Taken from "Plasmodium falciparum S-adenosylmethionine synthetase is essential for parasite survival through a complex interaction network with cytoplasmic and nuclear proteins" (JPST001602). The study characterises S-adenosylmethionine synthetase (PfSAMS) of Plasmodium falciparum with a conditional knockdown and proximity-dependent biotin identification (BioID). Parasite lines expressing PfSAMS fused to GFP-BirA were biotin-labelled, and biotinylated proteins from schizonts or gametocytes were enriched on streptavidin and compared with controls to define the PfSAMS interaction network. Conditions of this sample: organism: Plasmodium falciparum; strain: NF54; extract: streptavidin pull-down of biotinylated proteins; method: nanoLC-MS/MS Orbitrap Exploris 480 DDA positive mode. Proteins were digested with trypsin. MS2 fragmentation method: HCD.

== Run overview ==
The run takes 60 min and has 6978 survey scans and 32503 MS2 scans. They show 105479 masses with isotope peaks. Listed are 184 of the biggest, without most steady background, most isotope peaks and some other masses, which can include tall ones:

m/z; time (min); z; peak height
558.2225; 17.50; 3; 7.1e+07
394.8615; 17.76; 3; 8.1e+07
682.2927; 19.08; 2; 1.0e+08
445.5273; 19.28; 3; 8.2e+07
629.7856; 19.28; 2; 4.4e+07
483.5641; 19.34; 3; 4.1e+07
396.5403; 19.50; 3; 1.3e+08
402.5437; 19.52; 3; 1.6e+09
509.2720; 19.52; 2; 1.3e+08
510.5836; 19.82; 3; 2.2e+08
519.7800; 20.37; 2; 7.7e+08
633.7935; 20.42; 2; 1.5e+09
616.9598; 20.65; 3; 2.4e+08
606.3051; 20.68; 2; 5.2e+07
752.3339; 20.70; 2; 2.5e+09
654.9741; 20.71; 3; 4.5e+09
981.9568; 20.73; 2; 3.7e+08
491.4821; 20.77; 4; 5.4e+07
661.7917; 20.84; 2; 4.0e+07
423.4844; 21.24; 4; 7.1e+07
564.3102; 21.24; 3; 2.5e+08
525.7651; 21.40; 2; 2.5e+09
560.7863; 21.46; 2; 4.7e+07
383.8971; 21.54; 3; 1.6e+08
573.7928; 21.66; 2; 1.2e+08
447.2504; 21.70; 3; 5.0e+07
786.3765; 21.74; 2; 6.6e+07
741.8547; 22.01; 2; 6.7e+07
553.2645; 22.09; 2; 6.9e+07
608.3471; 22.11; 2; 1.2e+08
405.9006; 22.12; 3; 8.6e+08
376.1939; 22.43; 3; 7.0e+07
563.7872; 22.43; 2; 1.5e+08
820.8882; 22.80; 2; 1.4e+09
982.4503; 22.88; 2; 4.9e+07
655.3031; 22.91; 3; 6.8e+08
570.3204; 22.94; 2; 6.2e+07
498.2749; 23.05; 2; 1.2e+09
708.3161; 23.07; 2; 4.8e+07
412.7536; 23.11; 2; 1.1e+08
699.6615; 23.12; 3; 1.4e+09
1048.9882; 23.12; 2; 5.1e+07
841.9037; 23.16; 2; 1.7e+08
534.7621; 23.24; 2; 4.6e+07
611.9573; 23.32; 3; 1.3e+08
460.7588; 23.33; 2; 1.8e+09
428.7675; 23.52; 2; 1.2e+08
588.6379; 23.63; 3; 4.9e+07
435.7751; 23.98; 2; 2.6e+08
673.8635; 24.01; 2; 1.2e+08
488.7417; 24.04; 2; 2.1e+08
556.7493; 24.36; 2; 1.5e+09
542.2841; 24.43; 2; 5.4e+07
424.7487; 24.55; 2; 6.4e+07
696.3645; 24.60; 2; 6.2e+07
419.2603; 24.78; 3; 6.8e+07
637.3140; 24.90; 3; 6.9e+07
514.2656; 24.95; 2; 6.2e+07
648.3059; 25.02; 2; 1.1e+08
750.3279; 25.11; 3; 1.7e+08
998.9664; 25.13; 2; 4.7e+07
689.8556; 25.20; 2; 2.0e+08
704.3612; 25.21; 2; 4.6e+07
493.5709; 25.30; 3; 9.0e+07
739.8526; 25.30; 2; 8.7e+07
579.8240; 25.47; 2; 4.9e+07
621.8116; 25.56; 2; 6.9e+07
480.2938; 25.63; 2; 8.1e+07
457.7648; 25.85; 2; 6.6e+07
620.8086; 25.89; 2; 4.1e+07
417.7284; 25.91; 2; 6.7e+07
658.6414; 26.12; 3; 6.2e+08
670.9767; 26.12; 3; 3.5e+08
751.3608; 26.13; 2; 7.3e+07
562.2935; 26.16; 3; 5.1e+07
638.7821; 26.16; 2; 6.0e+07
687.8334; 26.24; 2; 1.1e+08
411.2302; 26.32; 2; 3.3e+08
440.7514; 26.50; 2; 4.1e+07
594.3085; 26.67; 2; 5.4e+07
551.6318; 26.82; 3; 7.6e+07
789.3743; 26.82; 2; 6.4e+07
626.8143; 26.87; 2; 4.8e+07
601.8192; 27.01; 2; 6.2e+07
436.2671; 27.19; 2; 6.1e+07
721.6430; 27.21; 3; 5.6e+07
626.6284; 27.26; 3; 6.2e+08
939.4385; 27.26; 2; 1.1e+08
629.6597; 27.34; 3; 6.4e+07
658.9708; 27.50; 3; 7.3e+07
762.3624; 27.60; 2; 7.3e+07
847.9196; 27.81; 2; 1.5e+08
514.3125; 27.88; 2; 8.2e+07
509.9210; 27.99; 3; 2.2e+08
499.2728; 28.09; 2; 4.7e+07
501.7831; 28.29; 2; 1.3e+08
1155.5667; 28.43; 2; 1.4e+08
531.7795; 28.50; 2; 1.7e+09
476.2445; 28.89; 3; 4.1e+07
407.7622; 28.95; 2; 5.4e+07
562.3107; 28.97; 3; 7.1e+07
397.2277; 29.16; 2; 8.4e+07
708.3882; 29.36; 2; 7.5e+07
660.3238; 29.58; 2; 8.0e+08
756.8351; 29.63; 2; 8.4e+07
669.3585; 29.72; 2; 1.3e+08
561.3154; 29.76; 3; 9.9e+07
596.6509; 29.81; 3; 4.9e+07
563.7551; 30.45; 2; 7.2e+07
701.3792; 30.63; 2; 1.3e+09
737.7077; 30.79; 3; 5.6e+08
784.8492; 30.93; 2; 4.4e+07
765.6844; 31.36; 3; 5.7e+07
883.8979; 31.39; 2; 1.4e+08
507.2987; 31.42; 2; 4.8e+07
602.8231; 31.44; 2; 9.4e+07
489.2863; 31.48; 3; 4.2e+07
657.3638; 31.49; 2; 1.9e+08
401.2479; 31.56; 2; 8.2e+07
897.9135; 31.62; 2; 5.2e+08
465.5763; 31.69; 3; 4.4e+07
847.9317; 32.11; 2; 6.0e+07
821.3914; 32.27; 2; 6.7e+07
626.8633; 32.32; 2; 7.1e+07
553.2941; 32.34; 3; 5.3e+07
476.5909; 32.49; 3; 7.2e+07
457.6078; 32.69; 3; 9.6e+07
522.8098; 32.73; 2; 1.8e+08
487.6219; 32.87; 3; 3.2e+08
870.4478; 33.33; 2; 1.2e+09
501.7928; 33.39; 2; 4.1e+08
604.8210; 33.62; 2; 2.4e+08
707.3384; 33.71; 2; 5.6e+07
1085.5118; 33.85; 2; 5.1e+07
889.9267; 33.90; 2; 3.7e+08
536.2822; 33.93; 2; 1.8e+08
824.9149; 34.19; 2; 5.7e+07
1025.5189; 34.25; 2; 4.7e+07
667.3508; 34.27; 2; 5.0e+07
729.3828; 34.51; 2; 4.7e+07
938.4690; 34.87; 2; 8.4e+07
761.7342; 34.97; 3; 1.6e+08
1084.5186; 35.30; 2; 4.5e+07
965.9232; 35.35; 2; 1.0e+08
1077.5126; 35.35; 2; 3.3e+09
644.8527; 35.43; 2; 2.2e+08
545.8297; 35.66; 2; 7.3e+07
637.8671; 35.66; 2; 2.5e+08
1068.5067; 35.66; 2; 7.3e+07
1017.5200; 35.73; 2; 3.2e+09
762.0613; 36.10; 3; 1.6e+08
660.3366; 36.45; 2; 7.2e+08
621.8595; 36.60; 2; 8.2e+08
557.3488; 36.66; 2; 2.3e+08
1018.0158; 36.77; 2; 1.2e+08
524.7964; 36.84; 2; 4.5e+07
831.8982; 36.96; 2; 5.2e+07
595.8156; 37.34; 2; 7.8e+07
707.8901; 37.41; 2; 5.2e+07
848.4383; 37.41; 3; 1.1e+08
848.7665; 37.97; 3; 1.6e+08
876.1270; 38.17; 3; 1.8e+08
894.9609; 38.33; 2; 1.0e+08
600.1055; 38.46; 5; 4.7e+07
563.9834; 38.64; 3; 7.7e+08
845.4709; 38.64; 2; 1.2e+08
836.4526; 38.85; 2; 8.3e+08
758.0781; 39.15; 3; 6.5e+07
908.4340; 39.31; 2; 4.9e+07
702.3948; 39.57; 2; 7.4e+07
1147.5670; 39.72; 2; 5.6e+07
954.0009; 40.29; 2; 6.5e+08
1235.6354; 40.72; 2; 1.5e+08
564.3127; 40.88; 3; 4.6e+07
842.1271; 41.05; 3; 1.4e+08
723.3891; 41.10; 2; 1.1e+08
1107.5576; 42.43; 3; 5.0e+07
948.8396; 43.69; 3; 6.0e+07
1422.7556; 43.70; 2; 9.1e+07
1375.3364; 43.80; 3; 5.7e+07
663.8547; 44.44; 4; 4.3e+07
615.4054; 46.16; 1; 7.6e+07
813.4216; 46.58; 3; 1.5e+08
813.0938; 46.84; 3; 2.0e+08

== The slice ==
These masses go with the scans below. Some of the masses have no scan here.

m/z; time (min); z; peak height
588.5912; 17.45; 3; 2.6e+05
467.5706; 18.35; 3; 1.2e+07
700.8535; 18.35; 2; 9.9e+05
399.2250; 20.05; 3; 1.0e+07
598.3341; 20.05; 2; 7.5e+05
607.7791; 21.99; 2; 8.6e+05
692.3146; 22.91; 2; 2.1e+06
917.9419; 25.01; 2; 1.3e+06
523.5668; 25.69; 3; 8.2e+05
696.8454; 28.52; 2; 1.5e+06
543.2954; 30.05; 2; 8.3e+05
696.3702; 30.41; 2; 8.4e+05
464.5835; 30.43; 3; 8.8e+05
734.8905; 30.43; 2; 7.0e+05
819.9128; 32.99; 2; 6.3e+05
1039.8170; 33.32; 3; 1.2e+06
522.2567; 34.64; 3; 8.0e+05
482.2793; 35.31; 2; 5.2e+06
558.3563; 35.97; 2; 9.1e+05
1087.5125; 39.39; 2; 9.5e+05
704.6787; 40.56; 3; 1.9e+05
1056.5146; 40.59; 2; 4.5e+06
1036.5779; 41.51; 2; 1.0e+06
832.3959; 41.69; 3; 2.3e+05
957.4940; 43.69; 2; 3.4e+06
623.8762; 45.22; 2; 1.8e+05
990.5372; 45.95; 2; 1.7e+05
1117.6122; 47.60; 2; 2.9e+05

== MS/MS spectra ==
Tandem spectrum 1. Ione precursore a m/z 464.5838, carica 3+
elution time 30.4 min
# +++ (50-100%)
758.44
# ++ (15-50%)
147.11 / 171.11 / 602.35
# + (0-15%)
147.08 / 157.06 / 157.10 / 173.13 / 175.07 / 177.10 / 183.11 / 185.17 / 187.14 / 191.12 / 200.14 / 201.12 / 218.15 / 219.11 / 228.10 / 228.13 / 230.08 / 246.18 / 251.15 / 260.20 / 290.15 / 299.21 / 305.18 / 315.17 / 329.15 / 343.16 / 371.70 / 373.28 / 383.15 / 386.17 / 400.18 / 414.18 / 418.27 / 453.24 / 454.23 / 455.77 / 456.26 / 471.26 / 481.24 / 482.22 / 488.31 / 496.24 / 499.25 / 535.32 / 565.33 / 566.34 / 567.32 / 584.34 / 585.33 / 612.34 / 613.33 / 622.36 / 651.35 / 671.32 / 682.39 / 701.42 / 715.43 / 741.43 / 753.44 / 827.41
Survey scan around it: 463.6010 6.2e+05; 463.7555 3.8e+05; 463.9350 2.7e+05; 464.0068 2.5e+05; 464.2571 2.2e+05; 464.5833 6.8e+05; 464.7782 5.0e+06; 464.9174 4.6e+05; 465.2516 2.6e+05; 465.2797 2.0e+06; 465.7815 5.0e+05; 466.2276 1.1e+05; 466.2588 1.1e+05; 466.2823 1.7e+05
Identified fragments: {"y1": 147.11, "y6": 622.36, "y3": 305.18, "y4": 418.27, "b6": 671.32, "y2": 218.15, "y2-NH3": 201.12, "y2-H2O": 200.14, "y5": 565.33, "b3": 414.18, "b8": 827.41}
Call: FEHSLGVGFLSAK
Probability correct: 0.90
Likely interfering peptide: GIGVNDLLK (2+), giving b2 171.11, b3 228.13, y2 260.20, y3 373.28, y4 488.31, y5 602.35, y6 701.42, y7 758.44

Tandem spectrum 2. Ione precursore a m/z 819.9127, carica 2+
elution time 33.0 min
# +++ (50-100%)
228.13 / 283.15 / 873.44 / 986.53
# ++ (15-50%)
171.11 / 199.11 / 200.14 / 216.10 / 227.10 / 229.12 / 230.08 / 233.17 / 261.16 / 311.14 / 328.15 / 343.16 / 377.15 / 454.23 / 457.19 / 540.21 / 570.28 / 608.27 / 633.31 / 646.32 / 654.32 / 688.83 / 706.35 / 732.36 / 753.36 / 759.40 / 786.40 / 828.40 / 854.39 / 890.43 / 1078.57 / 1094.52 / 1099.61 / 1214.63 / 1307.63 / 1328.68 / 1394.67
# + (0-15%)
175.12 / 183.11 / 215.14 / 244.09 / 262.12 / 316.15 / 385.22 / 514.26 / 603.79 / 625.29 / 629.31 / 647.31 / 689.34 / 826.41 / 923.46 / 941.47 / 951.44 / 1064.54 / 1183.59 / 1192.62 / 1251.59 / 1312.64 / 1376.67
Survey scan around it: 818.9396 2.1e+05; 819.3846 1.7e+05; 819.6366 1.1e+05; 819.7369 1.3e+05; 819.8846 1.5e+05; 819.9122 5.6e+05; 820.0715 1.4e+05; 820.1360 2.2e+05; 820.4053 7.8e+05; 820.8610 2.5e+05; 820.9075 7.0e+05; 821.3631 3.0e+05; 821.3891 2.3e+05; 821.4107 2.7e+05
Identified fragments: {"a2": 283.15, "y8": 986.53, "y7": 873.44, "y5": 646.32, "b2": 311.14, "y11": 1328.68, "y6": 759.40, "b4": 540.21, "y9": 1099.61, "internal-FND": 377.15, "y10": 1214.63, "internal-NDL": 343.16, "y3-H2O": 385.22, "y4-H2O": 514.26}
Call: YFNDLLNLNEQQK
Probability correct: 0.99

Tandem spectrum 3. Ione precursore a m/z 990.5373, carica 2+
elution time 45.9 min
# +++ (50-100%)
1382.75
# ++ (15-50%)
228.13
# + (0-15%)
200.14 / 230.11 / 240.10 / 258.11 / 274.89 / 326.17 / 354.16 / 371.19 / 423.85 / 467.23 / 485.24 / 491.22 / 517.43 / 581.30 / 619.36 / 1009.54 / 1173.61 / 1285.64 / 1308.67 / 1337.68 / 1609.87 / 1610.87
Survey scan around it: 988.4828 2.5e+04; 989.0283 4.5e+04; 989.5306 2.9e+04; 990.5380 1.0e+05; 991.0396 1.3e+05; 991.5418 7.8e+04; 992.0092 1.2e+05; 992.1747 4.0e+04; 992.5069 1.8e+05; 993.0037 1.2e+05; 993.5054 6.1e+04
Identified fragments: {"y11": 1382.75, "internal-IN": 228.13, "b4": 485.24, "y13 M+1": 1610.87, "b2": 258.11, "b5-NH3": 581.30, "y5": 619.36, "y13": 1609.87, "a2": 230.11, "b4-H2O": 467.23, "internal-IN-CO": 200.14, "b2-H2O": 240.10, "b3": 371.19, "b3-NH3": 354.16}
Call: QEINIPLYYNLPSLFR
Probability correct: 0.90

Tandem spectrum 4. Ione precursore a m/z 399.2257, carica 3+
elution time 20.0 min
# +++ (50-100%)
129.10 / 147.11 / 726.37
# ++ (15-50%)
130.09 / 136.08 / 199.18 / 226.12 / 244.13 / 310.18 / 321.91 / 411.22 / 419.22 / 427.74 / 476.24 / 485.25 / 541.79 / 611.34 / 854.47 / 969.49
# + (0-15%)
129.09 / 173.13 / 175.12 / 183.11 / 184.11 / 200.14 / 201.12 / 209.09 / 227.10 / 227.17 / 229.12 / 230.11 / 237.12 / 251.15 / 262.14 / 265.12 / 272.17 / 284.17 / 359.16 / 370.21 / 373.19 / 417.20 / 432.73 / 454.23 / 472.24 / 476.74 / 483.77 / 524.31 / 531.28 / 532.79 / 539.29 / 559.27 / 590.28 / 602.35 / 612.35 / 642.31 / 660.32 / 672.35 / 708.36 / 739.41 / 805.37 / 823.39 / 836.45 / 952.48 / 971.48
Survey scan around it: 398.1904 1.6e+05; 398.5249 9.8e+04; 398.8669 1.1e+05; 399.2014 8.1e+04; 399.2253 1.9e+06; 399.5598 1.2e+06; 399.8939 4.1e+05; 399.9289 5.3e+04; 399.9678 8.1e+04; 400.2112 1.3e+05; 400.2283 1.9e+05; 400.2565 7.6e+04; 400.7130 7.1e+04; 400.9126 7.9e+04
Identified fragments: {"y1-H2O": 129.10, "y6": 726.37, "y1": 147.11, "a2": 199.18, "y8^2": 485.25, "y8": 969.49, "y1-NH3": 130.09, "imm(Y)": 136.08, "y7^2": 427.74, "y2": 310.18, "y5": 611.34, "y3": 411.22, "y7": 854.47, "y9^2": 541.79, "y8-H2O^2": 476.24, "internal-DK": 244.13, "y7-NH3^2": 419.22, "internal-SL": 201.12, "y8-NH3^2": 476.74, "internal-ID": 229.12, "y6-H2O": 708.36, "internal-DKD": 359.16, "internal-TY-CO": 237.12, "internal-SL-H2O": 183.11, "internal-DSLT": 417.20, "y4": 524.31, "b2": 227.17, "internal-IDKD": 472.24, "internal-SL-CO": 173.13, "b6": 672.35, "y9-H2O^2": 532.79, "internal-TY": 265.12, "y8-NH3": 952.48, "y7-H2O": 836.45}
Call: IIDKDSLTYK
Probability correct: 0.99

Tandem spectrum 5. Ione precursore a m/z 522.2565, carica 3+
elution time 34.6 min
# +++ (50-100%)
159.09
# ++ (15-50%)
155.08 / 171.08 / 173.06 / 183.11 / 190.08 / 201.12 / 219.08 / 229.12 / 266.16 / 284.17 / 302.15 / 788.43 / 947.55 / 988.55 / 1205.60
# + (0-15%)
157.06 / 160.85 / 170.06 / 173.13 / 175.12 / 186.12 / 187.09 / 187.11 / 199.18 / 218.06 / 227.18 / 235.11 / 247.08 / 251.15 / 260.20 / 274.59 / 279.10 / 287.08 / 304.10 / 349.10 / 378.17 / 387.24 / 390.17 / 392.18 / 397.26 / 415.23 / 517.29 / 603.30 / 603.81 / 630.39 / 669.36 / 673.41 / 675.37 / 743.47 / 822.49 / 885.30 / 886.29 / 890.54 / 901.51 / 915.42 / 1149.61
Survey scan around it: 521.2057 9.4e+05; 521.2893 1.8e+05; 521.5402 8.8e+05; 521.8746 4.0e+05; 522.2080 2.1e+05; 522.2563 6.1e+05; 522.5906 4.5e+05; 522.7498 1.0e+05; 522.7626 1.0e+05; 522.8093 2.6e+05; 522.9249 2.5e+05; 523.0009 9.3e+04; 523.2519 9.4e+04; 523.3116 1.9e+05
Identified fragments: {"a2": 201.12, "y2": 284.17, "y6": 788.43, "y8": 988.55, "y10": 1205.60, "b2": 229.12, "y2-H2O": 266.16, "y5": 673.41, "y7": 901.51, "internal-LDY": 392.18, "y3": 397.26, "internal-DMG": 304.10, "internal-MGC[+57.0215]": 349.10}
Call: IDMGC[+57.0215]SLDYLLHK
Probability correct: 0.99

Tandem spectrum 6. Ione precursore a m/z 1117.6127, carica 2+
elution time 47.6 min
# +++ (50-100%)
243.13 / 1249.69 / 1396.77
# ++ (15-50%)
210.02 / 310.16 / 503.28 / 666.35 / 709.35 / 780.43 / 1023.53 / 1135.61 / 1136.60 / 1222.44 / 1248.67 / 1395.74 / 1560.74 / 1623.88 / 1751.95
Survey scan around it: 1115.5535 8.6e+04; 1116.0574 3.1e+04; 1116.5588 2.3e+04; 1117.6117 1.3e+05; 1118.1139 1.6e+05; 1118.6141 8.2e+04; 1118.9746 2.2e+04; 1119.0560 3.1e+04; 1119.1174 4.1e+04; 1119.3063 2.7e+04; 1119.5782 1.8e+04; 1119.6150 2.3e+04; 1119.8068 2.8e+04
Identified fragments: {"b2": 243.13, "y5": 666.35, "y10": 1248.67, "y11": 1395.74, "y9": 1135.61, "y4": 503.28, "b6-NH3": 709.35}
Call: IELQQNIFLLNEIYNELK
Probability correct: 0.90

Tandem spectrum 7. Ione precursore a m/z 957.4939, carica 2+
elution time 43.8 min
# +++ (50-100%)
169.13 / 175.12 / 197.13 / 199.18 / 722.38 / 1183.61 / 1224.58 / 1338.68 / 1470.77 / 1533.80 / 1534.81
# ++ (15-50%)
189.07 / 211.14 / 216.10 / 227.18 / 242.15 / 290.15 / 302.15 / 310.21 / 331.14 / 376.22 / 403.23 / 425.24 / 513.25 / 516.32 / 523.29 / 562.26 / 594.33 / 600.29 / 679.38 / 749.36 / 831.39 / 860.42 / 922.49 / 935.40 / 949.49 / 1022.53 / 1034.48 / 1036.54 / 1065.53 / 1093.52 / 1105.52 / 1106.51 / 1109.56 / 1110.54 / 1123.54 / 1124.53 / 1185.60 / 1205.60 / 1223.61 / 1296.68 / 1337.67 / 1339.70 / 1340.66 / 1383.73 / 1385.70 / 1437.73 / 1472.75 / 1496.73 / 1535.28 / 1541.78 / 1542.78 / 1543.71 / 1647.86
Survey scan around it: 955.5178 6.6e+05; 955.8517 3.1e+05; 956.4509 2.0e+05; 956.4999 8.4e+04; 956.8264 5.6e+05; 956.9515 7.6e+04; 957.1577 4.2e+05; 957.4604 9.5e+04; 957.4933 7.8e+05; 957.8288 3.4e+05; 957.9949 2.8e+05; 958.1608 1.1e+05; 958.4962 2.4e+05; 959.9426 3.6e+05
Identified fragments: {"y12": 1183.61, "y15": 1470.77, "y8": 722.38, "y11": 1036.54, "y5": 523.29, "b3": 302.15, "y6": 594.33, "y14": 1383.73, "y4": 376.22, "y16 M+1": 1542.78, "b2": 189.07, "internal-GIA": 242.15, "y16": 1541.78, "b7-H2O": 600.29, "b6-H2O": 513.25}
Call: MGIAASSIFSNLGAAFGTAK
Probability correct: 0.99

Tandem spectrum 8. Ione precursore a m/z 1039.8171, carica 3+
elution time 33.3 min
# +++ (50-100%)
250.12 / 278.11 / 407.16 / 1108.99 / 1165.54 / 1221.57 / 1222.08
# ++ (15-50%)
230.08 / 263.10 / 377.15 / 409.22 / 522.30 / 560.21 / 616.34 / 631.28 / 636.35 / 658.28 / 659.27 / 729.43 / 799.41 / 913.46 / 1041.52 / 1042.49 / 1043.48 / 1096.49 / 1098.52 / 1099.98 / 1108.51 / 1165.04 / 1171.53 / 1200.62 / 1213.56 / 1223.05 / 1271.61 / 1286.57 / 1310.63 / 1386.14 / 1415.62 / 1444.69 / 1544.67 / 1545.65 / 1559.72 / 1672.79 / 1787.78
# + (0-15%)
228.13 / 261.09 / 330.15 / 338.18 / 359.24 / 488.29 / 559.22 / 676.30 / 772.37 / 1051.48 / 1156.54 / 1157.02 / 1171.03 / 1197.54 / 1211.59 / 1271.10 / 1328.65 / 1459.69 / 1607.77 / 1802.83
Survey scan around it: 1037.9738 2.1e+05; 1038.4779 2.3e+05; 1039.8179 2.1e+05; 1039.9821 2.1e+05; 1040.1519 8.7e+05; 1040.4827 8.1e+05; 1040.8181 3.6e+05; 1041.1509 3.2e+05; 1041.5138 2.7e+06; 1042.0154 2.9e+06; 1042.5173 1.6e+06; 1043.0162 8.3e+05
Identified fragments: {"y20^2 M+1": 1222.08, "y19^2 M+1": 1165.54, "internal-ENY": 407.16, "y20^2": 1221.57, "y18^2": 1108.51, "b6-H2O": 658.28, "y19^2": 1165.04, "y3": 409.22, "y12": 1544.67, "b6-NH3": 659.27, "y10": 1286.57, "y9": 1171.53, "y11": 1415.62, "y5": 636.35, "y7": 913.46, "y21^2 M+1": 1271.61, "y8": 1042.49, "internal-FDN": 377.15, "y14": 1787.78, "b5-NH3": 560.21, "y18-NH3^2": 1099.98, "y6": 799.41, "y4": 522.30, "y2": 338.18, "b5-H2O": 559.22, "b6": 676.30, "y17^2": 1051.48, "b7-NH3": 772.37, "b3-H2O": 330.15, "y21^2": 1271.10}
Call: EAFDNVLINNSLDKEEDEENYNIAYR
Probability correct: 0.99

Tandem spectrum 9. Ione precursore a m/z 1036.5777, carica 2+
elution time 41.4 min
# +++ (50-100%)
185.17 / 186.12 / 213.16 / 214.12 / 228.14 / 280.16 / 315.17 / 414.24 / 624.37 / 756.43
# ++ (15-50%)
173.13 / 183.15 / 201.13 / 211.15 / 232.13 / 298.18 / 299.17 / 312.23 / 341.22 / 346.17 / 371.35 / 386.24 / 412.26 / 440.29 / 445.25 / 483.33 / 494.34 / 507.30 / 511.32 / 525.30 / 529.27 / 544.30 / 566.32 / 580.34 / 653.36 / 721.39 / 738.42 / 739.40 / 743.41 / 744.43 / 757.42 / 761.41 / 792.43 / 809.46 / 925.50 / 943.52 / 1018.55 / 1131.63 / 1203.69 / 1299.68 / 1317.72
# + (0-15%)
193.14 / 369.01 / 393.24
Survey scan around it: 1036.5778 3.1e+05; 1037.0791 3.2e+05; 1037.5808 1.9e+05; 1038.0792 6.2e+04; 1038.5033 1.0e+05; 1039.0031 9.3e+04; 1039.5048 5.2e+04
Identified fragments: {"b2": 213.16, "y2-H2O": 214.12, "internal-PIS-H2O": 280.16, "y7": 756.43, "internal-SLNV": 414.24, "internal-PISLNV": 624.37, "a2": 185.17, "internal-SLN": 315.17, "b10": 1018.55, "b5": 511.32, "internal-PISLN": 525.30, "y2": 232.13, "y7-NH3": 739.40, "y7-H2O": 738.42, "b3": 312.23, "internal-PIS": 298.18, "internal-VQA": 299.17, "b11": 1131.63, "b7-H2O": 743.41, "y3": 346.17, "internal-LVQA": 412.26, "a5": 483.33, "b6-H2O": 580.34, "b9-H2O": 943.52, "b7": 761.41, "y5-NH3": 529.27, "b13-NH3": 1299.68, "internal-LVQ": 341.22, "b4": 440.29}
Call: VLVQASYSIGIANPISLNVN
Probability correct: 0.99

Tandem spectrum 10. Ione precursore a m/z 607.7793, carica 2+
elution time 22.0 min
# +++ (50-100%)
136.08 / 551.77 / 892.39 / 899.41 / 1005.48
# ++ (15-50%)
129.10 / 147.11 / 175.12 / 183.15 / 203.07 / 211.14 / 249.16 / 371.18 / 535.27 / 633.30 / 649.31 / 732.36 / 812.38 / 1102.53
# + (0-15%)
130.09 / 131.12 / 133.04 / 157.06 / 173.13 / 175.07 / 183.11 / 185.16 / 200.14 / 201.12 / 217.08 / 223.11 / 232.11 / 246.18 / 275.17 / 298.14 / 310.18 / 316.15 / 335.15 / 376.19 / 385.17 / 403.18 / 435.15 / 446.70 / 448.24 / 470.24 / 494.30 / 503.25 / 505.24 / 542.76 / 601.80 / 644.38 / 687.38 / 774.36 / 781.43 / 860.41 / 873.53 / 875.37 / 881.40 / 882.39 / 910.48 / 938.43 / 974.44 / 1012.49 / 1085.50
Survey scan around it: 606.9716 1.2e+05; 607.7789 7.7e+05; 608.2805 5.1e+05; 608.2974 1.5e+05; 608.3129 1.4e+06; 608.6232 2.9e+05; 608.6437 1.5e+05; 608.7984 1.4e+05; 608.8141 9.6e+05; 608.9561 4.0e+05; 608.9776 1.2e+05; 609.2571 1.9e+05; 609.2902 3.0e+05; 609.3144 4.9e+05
Identified fragments: {"y7": 899.41, "imm(Y)": 136.08, "y6": 812.38, "y5": 649.31, "b2": 203.07, "y1": 175.12, "y4": 535.27, "y8": 1012.49, "imm(C(cam))": 133.04, "y2": 335.15, "b3": 316.15, "b4-H2O": 385.17, "a2": 175.07, "b3-H2O": 298.14, "b4": 403.18, "y3": 448.24, "y7-NH3": 882.39, "y7-H2O": 881.40}
Call: SDLSYNSLC[+57.0215]R
Probability correct: 0.99

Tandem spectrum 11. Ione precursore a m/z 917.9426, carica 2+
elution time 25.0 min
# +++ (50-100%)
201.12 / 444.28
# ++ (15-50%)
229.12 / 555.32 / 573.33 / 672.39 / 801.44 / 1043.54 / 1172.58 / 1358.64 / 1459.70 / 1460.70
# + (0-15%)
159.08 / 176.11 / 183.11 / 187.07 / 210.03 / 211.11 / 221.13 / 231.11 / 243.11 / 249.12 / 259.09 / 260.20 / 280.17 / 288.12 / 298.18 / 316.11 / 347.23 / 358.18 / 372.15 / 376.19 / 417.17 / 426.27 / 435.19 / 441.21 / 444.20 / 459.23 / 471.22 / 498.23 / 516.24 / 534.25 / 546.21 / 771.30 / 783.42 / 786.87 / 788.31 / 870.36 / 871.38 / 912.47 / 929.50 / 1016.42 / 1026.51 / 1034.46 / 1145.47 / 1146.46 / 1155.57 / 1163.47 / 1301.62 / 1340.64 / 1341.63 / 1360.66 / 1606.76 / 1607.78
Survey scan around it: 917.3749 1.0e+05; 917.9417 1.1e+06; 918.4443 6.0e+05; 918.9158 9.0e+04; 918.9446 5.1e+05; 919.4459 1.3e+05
Identified fragments: {"y4": 444.28, "a2": 201.12, "y12": 1358.64, "b2": 229.12, "y5": 573.33, "y10": 1172.58, "y13 M+1": 1460.70, "y9": 1043.54, "y13": 1459.70, "y5-H2O": 555.32, "y6": 672.39, "y7": 801.44, "internal-FT-CO": 221.13, "b3": 376.19, "internal-FT": 249.12, "y14": 1606.76, "b3-H2O": 358.18, "b4-H2O": 459.23, "y8": 929.50, "b2-H2O": 211.11, "y11": 1301.62, "y4-H2O": 426.27, "y3": 347.23, "y2": 260.20, "b10-NH3": 1146.46, "internal-FT-H2O": 231.11, "y12-NH3": 1341.63, "b9-H2O": 1016.42, "internal-GE": 187.07, "b5-H2O": 516.24, "b10": 1163.47, "y9-NH3": 1026.51, "b10-H2O": 1145.47, "y10-NH3": 1155.57, "internal-PSI-H2O": 280.17, "b9": 1034.46, "internal-PSI": 298.18, "internal-ENQ": 372.15, "internal-EE": 259.09, "y7-H2O": 783.42, "y8-NH3": 912.47, "internal-NQEV": 471.22, "internal-GEE": 316.11, "b5": 534.25, "internal-NQ": 243.11, "y12-H2O": 1340.64, "internal-FTGE": 435.19, "internal-TG": 159.08}
Call: EVFTGEENQEVEPSIK
Probability correct: 0.99

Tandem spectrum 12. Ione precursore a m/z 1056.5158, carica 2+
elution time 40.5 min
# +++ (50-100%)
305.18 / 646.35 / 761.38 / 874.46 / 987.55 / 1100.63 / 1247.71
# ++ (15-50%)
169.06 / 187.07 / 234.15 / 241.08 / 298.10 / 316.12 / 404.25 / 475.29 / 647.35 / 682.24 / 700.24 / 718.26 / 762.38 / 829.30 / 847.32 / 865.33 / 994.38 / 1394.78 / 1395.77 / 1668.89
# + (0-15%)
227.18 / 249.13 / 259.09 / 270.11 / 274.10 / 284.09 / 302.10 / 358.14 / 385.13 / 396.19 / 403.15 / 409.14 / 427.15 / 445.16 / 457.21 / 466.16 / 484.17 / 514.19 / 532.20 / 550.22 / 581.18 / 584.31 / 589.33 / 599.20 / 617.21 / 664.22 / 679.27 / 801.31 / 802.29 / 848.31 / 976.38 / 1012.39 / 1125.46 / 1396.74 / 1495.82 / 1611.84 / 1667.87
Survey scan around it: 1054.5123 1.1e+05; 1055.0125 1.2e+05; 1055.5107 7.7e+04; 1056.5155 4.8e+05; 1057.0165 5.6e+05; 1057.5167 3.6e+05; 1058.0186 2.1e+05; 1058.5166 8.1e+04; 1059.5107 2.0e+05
Identified fragments: {"y10": 987.55, "y8": 761.38, "y9": 874.46, "y11": 1100.63, "y12": 1247.71, "y7": 646.35, "y3": 305.18, "b3-H2O": 298.10, "b7-H2O": 700.24, "y13": 1394.78, "y5": 475.29, "internal-EE-H2O": 241.08, "y2": 234.15, "y4": 404.25, "b3": 316.12, "b8-H2O": 847.32, "b2-H2O": 169.06, "b2": 187.07, "b8": 865.33, "b7": 718.26, "b9-H2O": 994.38, "b6": 617.21, "y14": 1495.82, "internal-EGD": 302.10, "b6-H2O": 599.20, "b9": 1012.39, "internal-GDT": 274.10, "internal-DGNA": 358.14, "b5-H2O": 484.17, "b4": 445.16, "y16": 1667.87, "internal-EGD-H2O": 284.09, "internal-IL": 227.18, "internal-EE": 259.09, "y6": 589.33, "internal-TF": 249.13, "internal-TFF": 396.19, "b4-H2O": 427.15}
Call: EGEEGDTFFILIDGNAVASK
Probability correct: 0.99

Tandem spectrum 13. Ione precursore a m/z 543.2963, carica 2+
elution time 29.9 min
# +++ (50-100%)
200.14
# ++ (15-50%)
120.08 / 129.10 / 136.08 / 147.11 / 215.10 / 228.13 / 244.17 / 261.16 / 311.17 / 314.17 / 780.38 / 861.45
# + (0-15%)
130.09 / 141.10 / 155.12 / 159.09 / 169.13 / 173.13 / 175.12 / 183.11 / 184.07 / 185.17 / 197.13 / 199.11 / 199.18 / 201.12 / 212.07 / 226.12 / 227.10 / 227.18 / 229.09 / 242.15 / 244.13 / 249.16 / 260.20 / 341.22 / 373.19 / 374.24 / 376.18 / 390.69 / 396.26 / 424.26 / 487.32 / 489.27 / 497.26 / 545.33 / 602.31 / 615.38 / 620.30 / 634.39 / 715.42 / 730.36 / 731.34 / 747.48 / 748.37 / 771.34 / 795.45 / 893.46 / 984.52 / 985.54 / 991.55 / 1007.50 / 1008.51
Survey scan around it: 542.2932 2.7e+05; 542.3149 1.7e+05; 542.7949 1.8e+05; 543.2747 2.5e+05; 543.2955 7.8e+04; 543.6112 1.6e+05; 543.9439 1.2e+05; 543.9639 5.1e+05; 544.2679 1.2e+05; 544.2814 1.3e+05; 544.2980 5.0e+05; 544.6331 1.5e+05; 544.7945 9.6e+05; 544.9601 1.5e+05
Identified fragments: no assignments
Call: none found

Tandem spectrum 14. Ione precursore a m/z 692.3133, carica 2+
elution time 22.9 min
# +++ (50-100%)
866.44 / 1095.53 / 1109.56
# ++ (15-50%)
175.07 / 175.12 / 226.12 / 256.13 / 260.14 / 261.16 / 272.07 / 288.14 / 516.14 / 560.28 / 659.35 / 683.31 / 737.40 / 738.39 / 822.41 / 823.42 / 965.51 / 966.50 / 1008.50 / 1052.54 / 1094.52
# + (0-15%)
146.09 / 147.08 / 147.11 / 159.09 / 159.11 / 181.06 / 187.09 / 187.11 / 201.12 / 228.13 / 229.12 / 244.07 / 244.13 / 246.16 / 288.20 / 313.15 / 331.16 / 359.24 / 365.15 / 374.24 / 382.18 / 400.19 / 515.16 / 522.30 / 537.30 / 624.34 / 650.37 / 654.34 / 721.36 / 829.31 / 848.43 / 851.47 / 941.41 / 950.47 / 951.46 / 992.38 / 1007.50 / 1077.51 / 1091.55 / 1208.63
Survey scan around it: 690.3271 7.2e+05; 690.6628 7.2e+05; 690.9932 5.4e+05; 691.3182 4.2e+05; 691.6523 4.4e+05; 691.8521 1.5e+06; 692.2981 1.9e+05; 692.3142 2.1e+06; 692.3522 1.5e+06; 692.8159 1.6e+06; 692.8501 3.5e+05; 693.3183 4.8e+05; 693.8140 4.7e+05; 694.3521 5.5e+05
Identified fragments: {"y9": 1095.53, "y6": 738.39, "y2": 261.16, "y8": 966.50, "b2-NH3": 272.07, "precursor-H2O^2": 683.31, "b4-NH3": 516.14, "y3": 374.24, "y2-NH3": 244.13, "y1": 147.11, "y9-H2O": 1077.51, "internal-NSY": 365.15, "b7-H2O": 829.31, "y7": 851.47, "b8-H2O": 992.38, "y5": 624.34, "b4-H2O": 515.16, "y4": 537.30, "y6-NH3": 721.36}
Call: QC[+57.0215]EDINSYLNK
Probability correct: 0.99

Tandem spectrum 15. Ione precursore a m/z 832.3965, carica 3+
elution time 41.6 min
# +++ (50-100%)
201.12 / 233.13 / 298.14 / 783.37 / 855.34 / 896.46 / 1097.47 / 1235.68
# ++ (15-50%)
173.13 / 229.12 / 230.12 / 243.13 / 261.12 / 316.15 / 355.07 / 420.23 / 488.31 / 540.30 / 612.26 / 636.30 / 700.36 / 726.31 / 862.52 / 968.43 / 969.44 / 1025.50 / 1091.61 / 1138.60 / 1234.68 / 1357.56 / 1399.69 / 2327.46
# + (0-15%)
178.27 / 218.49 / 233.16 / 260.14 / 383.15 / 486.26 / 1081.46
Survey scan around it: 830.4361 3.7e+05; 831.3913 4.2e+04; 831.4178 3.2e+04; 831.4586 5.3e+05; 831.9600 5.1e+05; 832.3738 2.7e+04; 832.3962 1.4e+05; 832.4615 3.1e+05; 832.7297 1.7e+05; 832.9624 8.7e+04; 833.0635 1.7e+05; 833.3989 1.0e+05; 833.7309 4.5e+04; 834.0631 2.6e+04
Identified fragments: {"b9": 1097.47, "b7": 855.34, "y6": 783.37, "y7": 896.46, "y8": 1025.50, "y5": 636.30, "y9": 1138.60, "b8": 968.43, "y3": 420.23, "b6": 726.31, "b5": 612.26, "internal-HMN": 383.15}
Call: NTQHMNELEPYLELFSEC[+57.0215]IK
Probability correct: 0.99

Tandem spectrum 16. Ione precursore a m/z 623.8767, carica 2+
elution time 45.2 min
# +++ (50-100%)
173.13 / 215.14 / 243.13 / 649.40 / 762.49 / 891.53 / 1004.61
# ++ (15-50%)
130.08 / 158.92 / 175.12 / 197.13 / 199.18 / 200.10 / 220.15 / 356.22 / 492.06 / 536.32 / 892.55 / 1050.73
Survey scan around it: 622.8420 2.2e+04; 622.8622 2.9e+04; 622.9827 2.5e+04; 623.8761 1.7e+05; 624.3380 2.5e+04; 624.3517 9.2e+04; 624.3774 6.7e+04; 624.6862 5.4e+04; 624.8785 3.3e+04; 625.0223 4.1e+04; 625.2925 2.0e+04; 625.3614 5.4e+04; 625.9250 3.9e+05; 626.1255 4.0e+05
Identified fragments: {"a2": 215.14, "y7": 891.53, "b2": 243.13, "y6": 762.49, "y5": 649.40, "y8": 1004.61, "y4": 536.32, "y1": 175.12, "b3": 356.22}
Call: EIIELITFLR
Probability correct: 0.99

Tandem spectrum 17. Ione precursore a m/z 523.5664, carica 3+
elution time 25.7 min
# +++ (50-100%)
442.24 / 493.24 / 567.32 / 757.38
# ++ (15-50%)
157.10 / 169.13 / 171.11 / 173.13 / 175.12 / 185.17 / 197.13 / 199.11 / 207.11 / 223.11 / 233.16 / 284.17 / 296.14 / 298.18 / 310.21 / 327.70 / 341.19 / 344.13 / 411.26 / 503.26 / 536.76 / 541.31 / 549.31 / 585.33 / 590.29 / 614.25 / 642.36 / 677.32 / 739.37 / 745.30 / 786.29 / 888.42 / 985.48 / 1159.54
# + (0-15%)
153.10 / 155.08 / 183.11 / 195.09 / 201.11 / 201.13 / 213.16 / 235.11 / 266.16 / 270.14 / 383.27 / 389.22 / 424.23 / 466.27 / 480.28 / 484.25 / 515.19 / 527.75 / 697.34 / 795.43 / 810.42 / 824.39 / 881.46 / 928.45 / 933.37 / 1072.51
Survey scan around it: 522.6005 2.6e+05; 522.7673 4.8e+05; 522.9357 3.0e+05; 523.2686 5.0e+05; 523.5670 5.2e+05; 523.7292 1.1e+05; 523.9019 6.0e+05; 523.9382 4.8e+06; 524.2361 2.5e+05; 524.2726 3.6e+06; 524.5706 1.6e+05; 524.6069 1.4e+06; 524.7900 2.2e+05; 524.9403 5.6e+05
Identified fragments: {"y1": 175.12, "b5": 614.25, "y5": 590.29, "y6": 677.32, "b6": 745.30, "y4": 503.26, "a2": 235.11, "b4": 515.19, "y7": 824.39, "y3": 389.22, "y9^2": 527.75}
Call: FDDHVMFSSNVDR
Probability correct: 0.90

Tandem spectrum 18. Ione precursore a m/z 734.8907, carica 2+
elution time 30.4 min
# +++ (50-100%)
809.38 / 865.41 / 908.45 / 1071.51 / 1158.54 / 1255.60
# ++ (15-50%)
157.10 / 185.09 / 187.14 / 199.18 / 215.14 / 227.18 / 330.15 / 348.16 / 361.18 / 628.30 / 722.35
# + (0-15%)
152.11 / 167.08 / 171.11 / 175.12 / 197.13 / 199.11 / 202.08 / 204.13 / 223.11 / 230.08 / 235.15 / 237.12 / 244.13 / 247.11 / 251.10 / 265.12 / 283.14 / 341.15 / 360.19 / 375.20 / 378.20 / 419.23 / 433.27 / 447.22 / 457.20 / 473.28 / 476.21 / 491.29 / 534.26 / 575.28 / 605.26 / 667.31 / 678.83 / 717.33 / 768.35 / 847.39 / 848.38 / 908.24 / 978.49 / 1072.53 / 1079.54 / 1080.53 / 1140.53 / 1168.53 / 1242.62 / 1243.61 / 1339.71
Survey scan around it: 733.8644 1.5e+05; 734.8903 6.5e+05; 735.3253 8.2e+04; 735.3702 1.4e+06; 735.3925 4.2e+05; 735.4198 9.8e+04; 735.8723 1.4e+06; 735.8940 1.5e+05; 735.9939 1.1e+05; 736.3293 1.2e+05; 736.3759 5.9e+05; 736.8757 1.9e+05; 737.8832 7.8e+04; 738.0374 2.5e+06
Identified fragments: {"y7": 865.41, "a2": 199.18, "b2": 227.18, "internal-LYT-H2O": 360.19, "b4-H2O": 473.28, "y8": 978.49, "y7-NH3": 848.38, "y9": 1079.54, "y3": 375.20, "b4": 491.29, "y5": 667.31, "internal-LYT": 378.20, "y6": 768.35, "y7-H2O": 847.39, "y2-NH3": 244.13}
Call: LLYTLPTYENNK
Probability correct: 0.99
Likely interfering peptide: ITPSYVSFVDGER (2+), giving y1 175.12, b2 215.14, y3 361.18, y4 476.21, y5 575.28, y6 722.35, y7 809.38, y8 908.45, y9 1071.51, y10 1158.54, y11 1255.60

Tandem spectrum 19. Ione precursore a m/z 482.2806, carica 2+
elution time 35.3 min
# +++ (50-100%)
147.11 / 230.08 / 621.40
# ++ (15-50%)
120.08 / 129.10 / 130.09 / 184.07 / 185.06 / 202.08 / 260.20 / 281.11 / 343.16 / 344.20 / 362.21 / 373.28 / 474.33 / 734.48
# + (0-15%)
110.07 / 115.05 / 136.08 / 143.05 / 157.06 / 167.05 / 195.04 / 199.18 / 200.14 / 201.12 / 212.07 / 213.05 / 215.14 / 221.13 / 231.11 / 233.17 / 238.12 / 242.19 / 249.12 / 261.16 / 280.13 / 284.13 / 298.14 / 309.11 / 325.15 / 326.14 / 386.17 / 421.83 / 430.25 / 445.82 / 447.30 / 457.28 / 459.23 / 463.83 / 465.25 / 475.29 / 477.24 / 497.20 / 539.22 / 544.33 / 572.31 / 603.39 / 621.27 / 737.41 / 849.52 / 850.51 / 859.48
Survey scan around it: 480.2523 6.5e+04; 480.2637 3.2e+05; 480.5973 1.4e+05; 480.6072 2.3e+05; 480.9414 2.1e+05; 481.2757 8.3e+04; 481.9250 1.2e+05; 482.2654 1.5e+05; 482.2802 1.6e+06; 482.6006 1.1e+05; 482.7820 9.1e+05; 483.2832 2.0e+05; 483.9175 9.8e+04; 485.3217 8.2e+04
Identified fragments: {"y5": 621.40, "b2": 230.08, "y1": 147.11, "internal-IFT-H2O": 344.20, "a2": 202.08, "y4": 474.33, "y2": 260.20, "imm(F)": 120.08, "y6": 734.48, "y1-NH3": 130.09, "y3": 373.28, "internal-IFT": 362.21, "y1-H2O": 129.10, "b3": 343.16, "internal-TL": 215.14, "b2-H2O": 212.07, "y5-H2O": 603.39, "internal-FT": 249.12, "b2-NH3": 213.05, "internal-FT-H2O": 231.11, "internal-DIFT": 477.24, "b3-NH3": 326.14, "internal-IF-CO": 233.17, "internal-IFTL": 475.29, "y2-H2O": 242.19, "internal-IF": 261.16, "b3-H2O": 325.15, "internal-FT-CO": 221.13}
Call: NDIFTLIK
Probability correct: 0.99

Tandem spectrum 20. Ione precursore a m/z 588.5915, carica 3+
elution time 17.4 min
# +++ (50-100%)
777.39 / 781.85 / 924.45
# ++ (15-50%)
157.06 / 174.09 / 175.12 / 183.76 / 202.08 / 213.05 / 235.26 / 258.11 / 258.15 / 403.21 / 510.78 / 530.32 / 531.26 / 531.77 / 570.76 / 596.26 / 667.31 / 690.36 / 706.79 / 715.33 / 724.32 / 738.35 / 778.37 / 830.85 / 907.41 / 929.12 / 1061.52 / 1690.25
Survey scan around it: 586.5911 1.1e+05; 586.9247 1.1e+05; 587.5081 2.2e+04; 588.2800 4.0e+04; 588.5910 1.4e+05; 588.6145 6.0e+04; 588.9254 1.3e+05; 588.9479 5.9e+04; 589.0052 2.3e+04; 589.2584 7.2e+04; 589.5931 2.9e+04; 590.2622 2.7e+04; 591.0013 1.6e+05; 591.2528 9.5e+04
Identified fragments: {"y7": 777.39, "y8": 924.45, "y13^2": 781.85, "a2": 174.09, "y1": 175.12, "y12-H2O^2": 715.33, "b2": 202.08, "y6": 690.36, "y9": 1061.52, "y3": 403.21, "y9^2": 531.26, "internal-EQ": 258.11}
Call: NSDEQEHFSSSLNNR
Probability correct: 0.99

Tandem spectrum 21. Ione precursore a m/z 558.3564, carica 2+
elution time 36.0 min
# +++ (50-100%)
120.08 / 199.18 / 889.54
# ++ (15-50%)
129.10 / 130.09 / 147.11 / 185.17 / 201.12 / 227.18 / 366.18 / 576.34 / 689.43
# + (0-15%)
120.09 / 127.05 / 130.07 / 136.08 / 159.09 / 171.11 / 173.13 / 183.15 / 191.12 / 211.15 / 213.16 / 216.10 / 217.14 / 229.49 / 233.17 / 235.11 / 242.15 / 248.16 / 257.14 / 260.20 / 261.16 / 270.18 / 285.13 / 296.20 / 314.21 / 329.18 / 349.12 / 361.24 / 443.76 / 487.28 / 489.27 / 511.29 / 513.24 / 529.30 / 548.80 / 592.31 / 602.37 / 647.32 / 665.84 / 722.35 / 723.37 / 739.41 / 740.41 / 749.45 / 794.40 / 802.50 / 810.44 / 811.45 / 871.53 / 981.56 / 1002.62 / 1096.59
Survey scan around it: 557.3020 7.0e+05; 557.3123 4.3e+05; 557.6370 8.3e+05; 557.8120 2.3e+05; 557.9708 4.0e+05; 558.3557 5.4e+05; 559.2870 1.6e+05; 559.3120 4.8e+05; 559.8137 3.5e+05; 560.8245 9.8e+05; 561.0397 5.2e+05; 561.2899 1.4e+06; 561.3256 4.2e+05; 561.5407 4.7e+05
Identified fragments: {"a2": 199.18, "y8": 889.54, "y1": 147.11, "y6": 689.43, "y1-H2O": 129.10, "b2": 227.18, "internal-IS": 201.12, "y1-NH3": 130.09, "y5": 576.34, "internal-IS-CO": 173.13, "b3-H2O": 296.20, "b3": 314.21, "y9": 1002.62, "y2": 248.16, "internal-QL": 242.15, "internal-ISQ": 329.18, "y7": 802.50, "internal-SQ": 216.10, "y8-H2O": 871.53, "y3": 361.24}
Call: IISIISQLTK
Probability correct: 0.99

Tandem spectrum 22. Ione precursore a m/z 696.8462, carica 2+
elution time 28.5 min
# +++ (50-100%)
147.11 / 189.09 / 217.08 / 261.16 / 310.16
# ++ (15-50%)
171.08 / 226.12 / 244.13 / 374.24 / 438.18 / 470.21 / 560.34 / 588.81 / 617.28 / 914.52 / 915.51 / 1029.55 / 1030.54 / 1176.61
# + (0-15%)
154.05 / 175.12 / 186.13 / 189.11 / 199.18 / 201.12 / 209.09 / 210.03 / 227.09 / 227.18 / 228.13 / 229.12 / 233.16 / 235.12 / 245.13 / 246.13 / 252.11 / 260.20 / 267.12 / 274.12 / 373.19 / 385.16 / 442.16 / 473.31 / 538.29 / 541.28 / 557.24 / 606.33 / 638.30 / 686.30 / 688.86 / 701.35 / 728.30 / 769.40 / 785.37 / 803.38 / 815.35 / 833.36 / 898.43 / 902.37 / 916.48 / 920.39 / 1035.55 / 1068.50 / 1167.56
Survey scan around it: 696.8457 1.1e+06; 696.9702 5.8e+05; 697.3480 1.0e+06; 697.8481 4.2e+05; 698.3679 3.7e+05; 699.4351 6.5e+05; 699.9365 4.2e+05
Identified fragments: {"b2": 217.08, "y2": 261.16, "a2": 189.09, "y1": 147.11, "y3": 374.24, "y5": 560.34, "y8": 1176.61, "y8^2": 588.81, "y7": 1029.55, "y6": 914.52, "internal-FDK[+226.0776]": 617.28, "y2-NH3": 244.13, "internal-DK[+226.0776]": 470.21, "y4": 473.31, "b5": 833.36, "b6-H2O": 902.37, "internal-LN": 228.13, "internal-K[+226.0776]SV": 541.28, "b5-H2O": 815.35, "b6": 920.39}
Call: SEFDK[+226.0776]SVLNK
Probability correct: 0.90

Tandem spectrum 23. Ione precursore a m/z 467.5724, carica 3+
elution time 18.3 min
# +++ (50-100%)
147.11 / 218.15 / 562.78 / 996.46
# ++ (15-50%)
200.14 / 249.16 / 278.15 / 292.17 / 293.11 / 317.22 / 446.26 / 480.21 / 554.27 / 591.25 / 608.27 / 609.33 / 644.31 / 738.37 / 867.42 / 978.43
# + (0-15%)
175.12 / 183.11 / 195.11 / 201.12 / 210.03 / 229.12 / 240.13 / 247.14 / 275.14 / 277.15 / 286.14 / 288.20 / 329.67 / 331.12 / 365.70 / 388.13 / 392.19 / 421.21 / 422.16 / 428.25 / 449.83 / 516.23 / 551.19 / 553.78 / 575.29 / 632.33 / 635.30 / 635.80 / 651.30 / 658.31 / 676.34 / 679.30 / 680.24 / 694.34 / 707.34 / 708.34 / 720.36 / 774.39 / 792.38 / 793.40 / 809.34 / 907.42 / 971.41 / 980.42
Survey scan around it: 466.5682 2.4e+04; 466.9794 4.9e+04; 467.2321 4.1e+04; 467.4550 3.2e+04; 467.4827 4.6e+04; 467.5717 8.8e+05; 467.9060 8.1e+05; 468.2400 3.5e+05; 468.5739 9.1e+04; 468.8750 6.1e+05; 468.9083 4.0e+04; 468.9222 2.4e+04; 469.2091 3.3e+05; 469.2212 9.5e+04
Identified fragments: {"y8": 996.46, "y1": 147.11, "y9^2": 562.78, "y2": 218.15, "y10^2": 644.31, "a2": 249.16, "y3": 317.22, "y7": 867.42, "y4": 446.26, "y5": 609.33, "internal-YK": 292.17, "internal-EY": 293.11, "y9-NH3^2": 554.27, "y6": 738.37, "y2-H2O": 200.14, "y4-H2O": 428.25, "y10-NH3^2": 635.80, "b6": 792.38, "y2-NH3": 201.12, "internal-YKE": 421.21, "y9-H2O^2": 553.78, "y10-H2O^2": 635.30, "internal-EEE": 388.13, "y6-H2O": 720.36, "b2": 277.15, "internal-YEV": 392.19, "internal-EEY": 422.16, "internal-EV": 229.12}
Call: LYKEEEYEVAK
Probability correct: 0.99

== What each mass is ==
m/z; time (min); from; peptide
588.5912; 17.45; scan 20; NSDEQEHFSSSLNNR
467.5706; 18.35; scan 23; LYKEEEYEVAK
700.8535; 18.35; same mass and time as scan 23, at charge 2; LYKEEEYEVAK
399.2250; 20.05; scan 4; IIDKDSLTYK
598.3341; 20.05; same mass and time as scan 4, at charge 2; IIDKDSLTYK
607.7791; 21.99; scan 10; SDLSYNSLC[+57.0215]R
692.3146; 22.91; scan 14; QC[+57.0215]EDINSYLNK
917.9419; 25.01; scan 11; EVFTGEENQEVEPSIK
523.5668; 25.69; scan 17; FDDHVMFSSNVDR
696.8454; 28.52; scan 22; SEFDK[+226.0776]SVLNK
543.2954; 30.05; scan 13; unknown
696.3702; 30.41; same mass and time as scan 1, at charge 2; FEHSLGVGFLSAK
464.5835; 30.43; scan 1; FEHSLGVGFLSAK
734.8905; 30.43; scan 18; LLYTLPTYENNK
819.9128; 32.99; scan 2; YFNDLLNLNEQQK
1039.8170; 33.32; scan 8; EAFDNVLINNSLDKEEDEENYNIAYR
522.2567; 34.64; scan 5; IDMGC[+57.0215]SLDYLLHK
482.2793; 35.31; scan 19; NDIFTLIK
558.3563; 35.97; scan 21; IISIISQLTK
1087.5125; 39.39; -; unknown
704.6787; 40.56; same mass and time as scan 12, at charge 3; EGEEGDTFFILIDGNAVASK
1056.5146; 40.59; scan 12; EGEEGDTFFILIDGNAVASK
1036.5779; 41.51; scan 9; VLVQASYSIGIANPISLNVN
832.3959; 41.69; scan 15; NTQHMNELEPYLELFSEC[+57.0215]IK
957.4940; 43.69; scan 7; MGIAASSIFSNLGAAFGTAK
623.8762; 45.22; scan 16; EIIELITFLR
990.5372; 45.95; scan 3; QEINIPLYYNLPSLFR
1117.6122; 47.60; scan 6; IELQQNIFLLNEIYNELK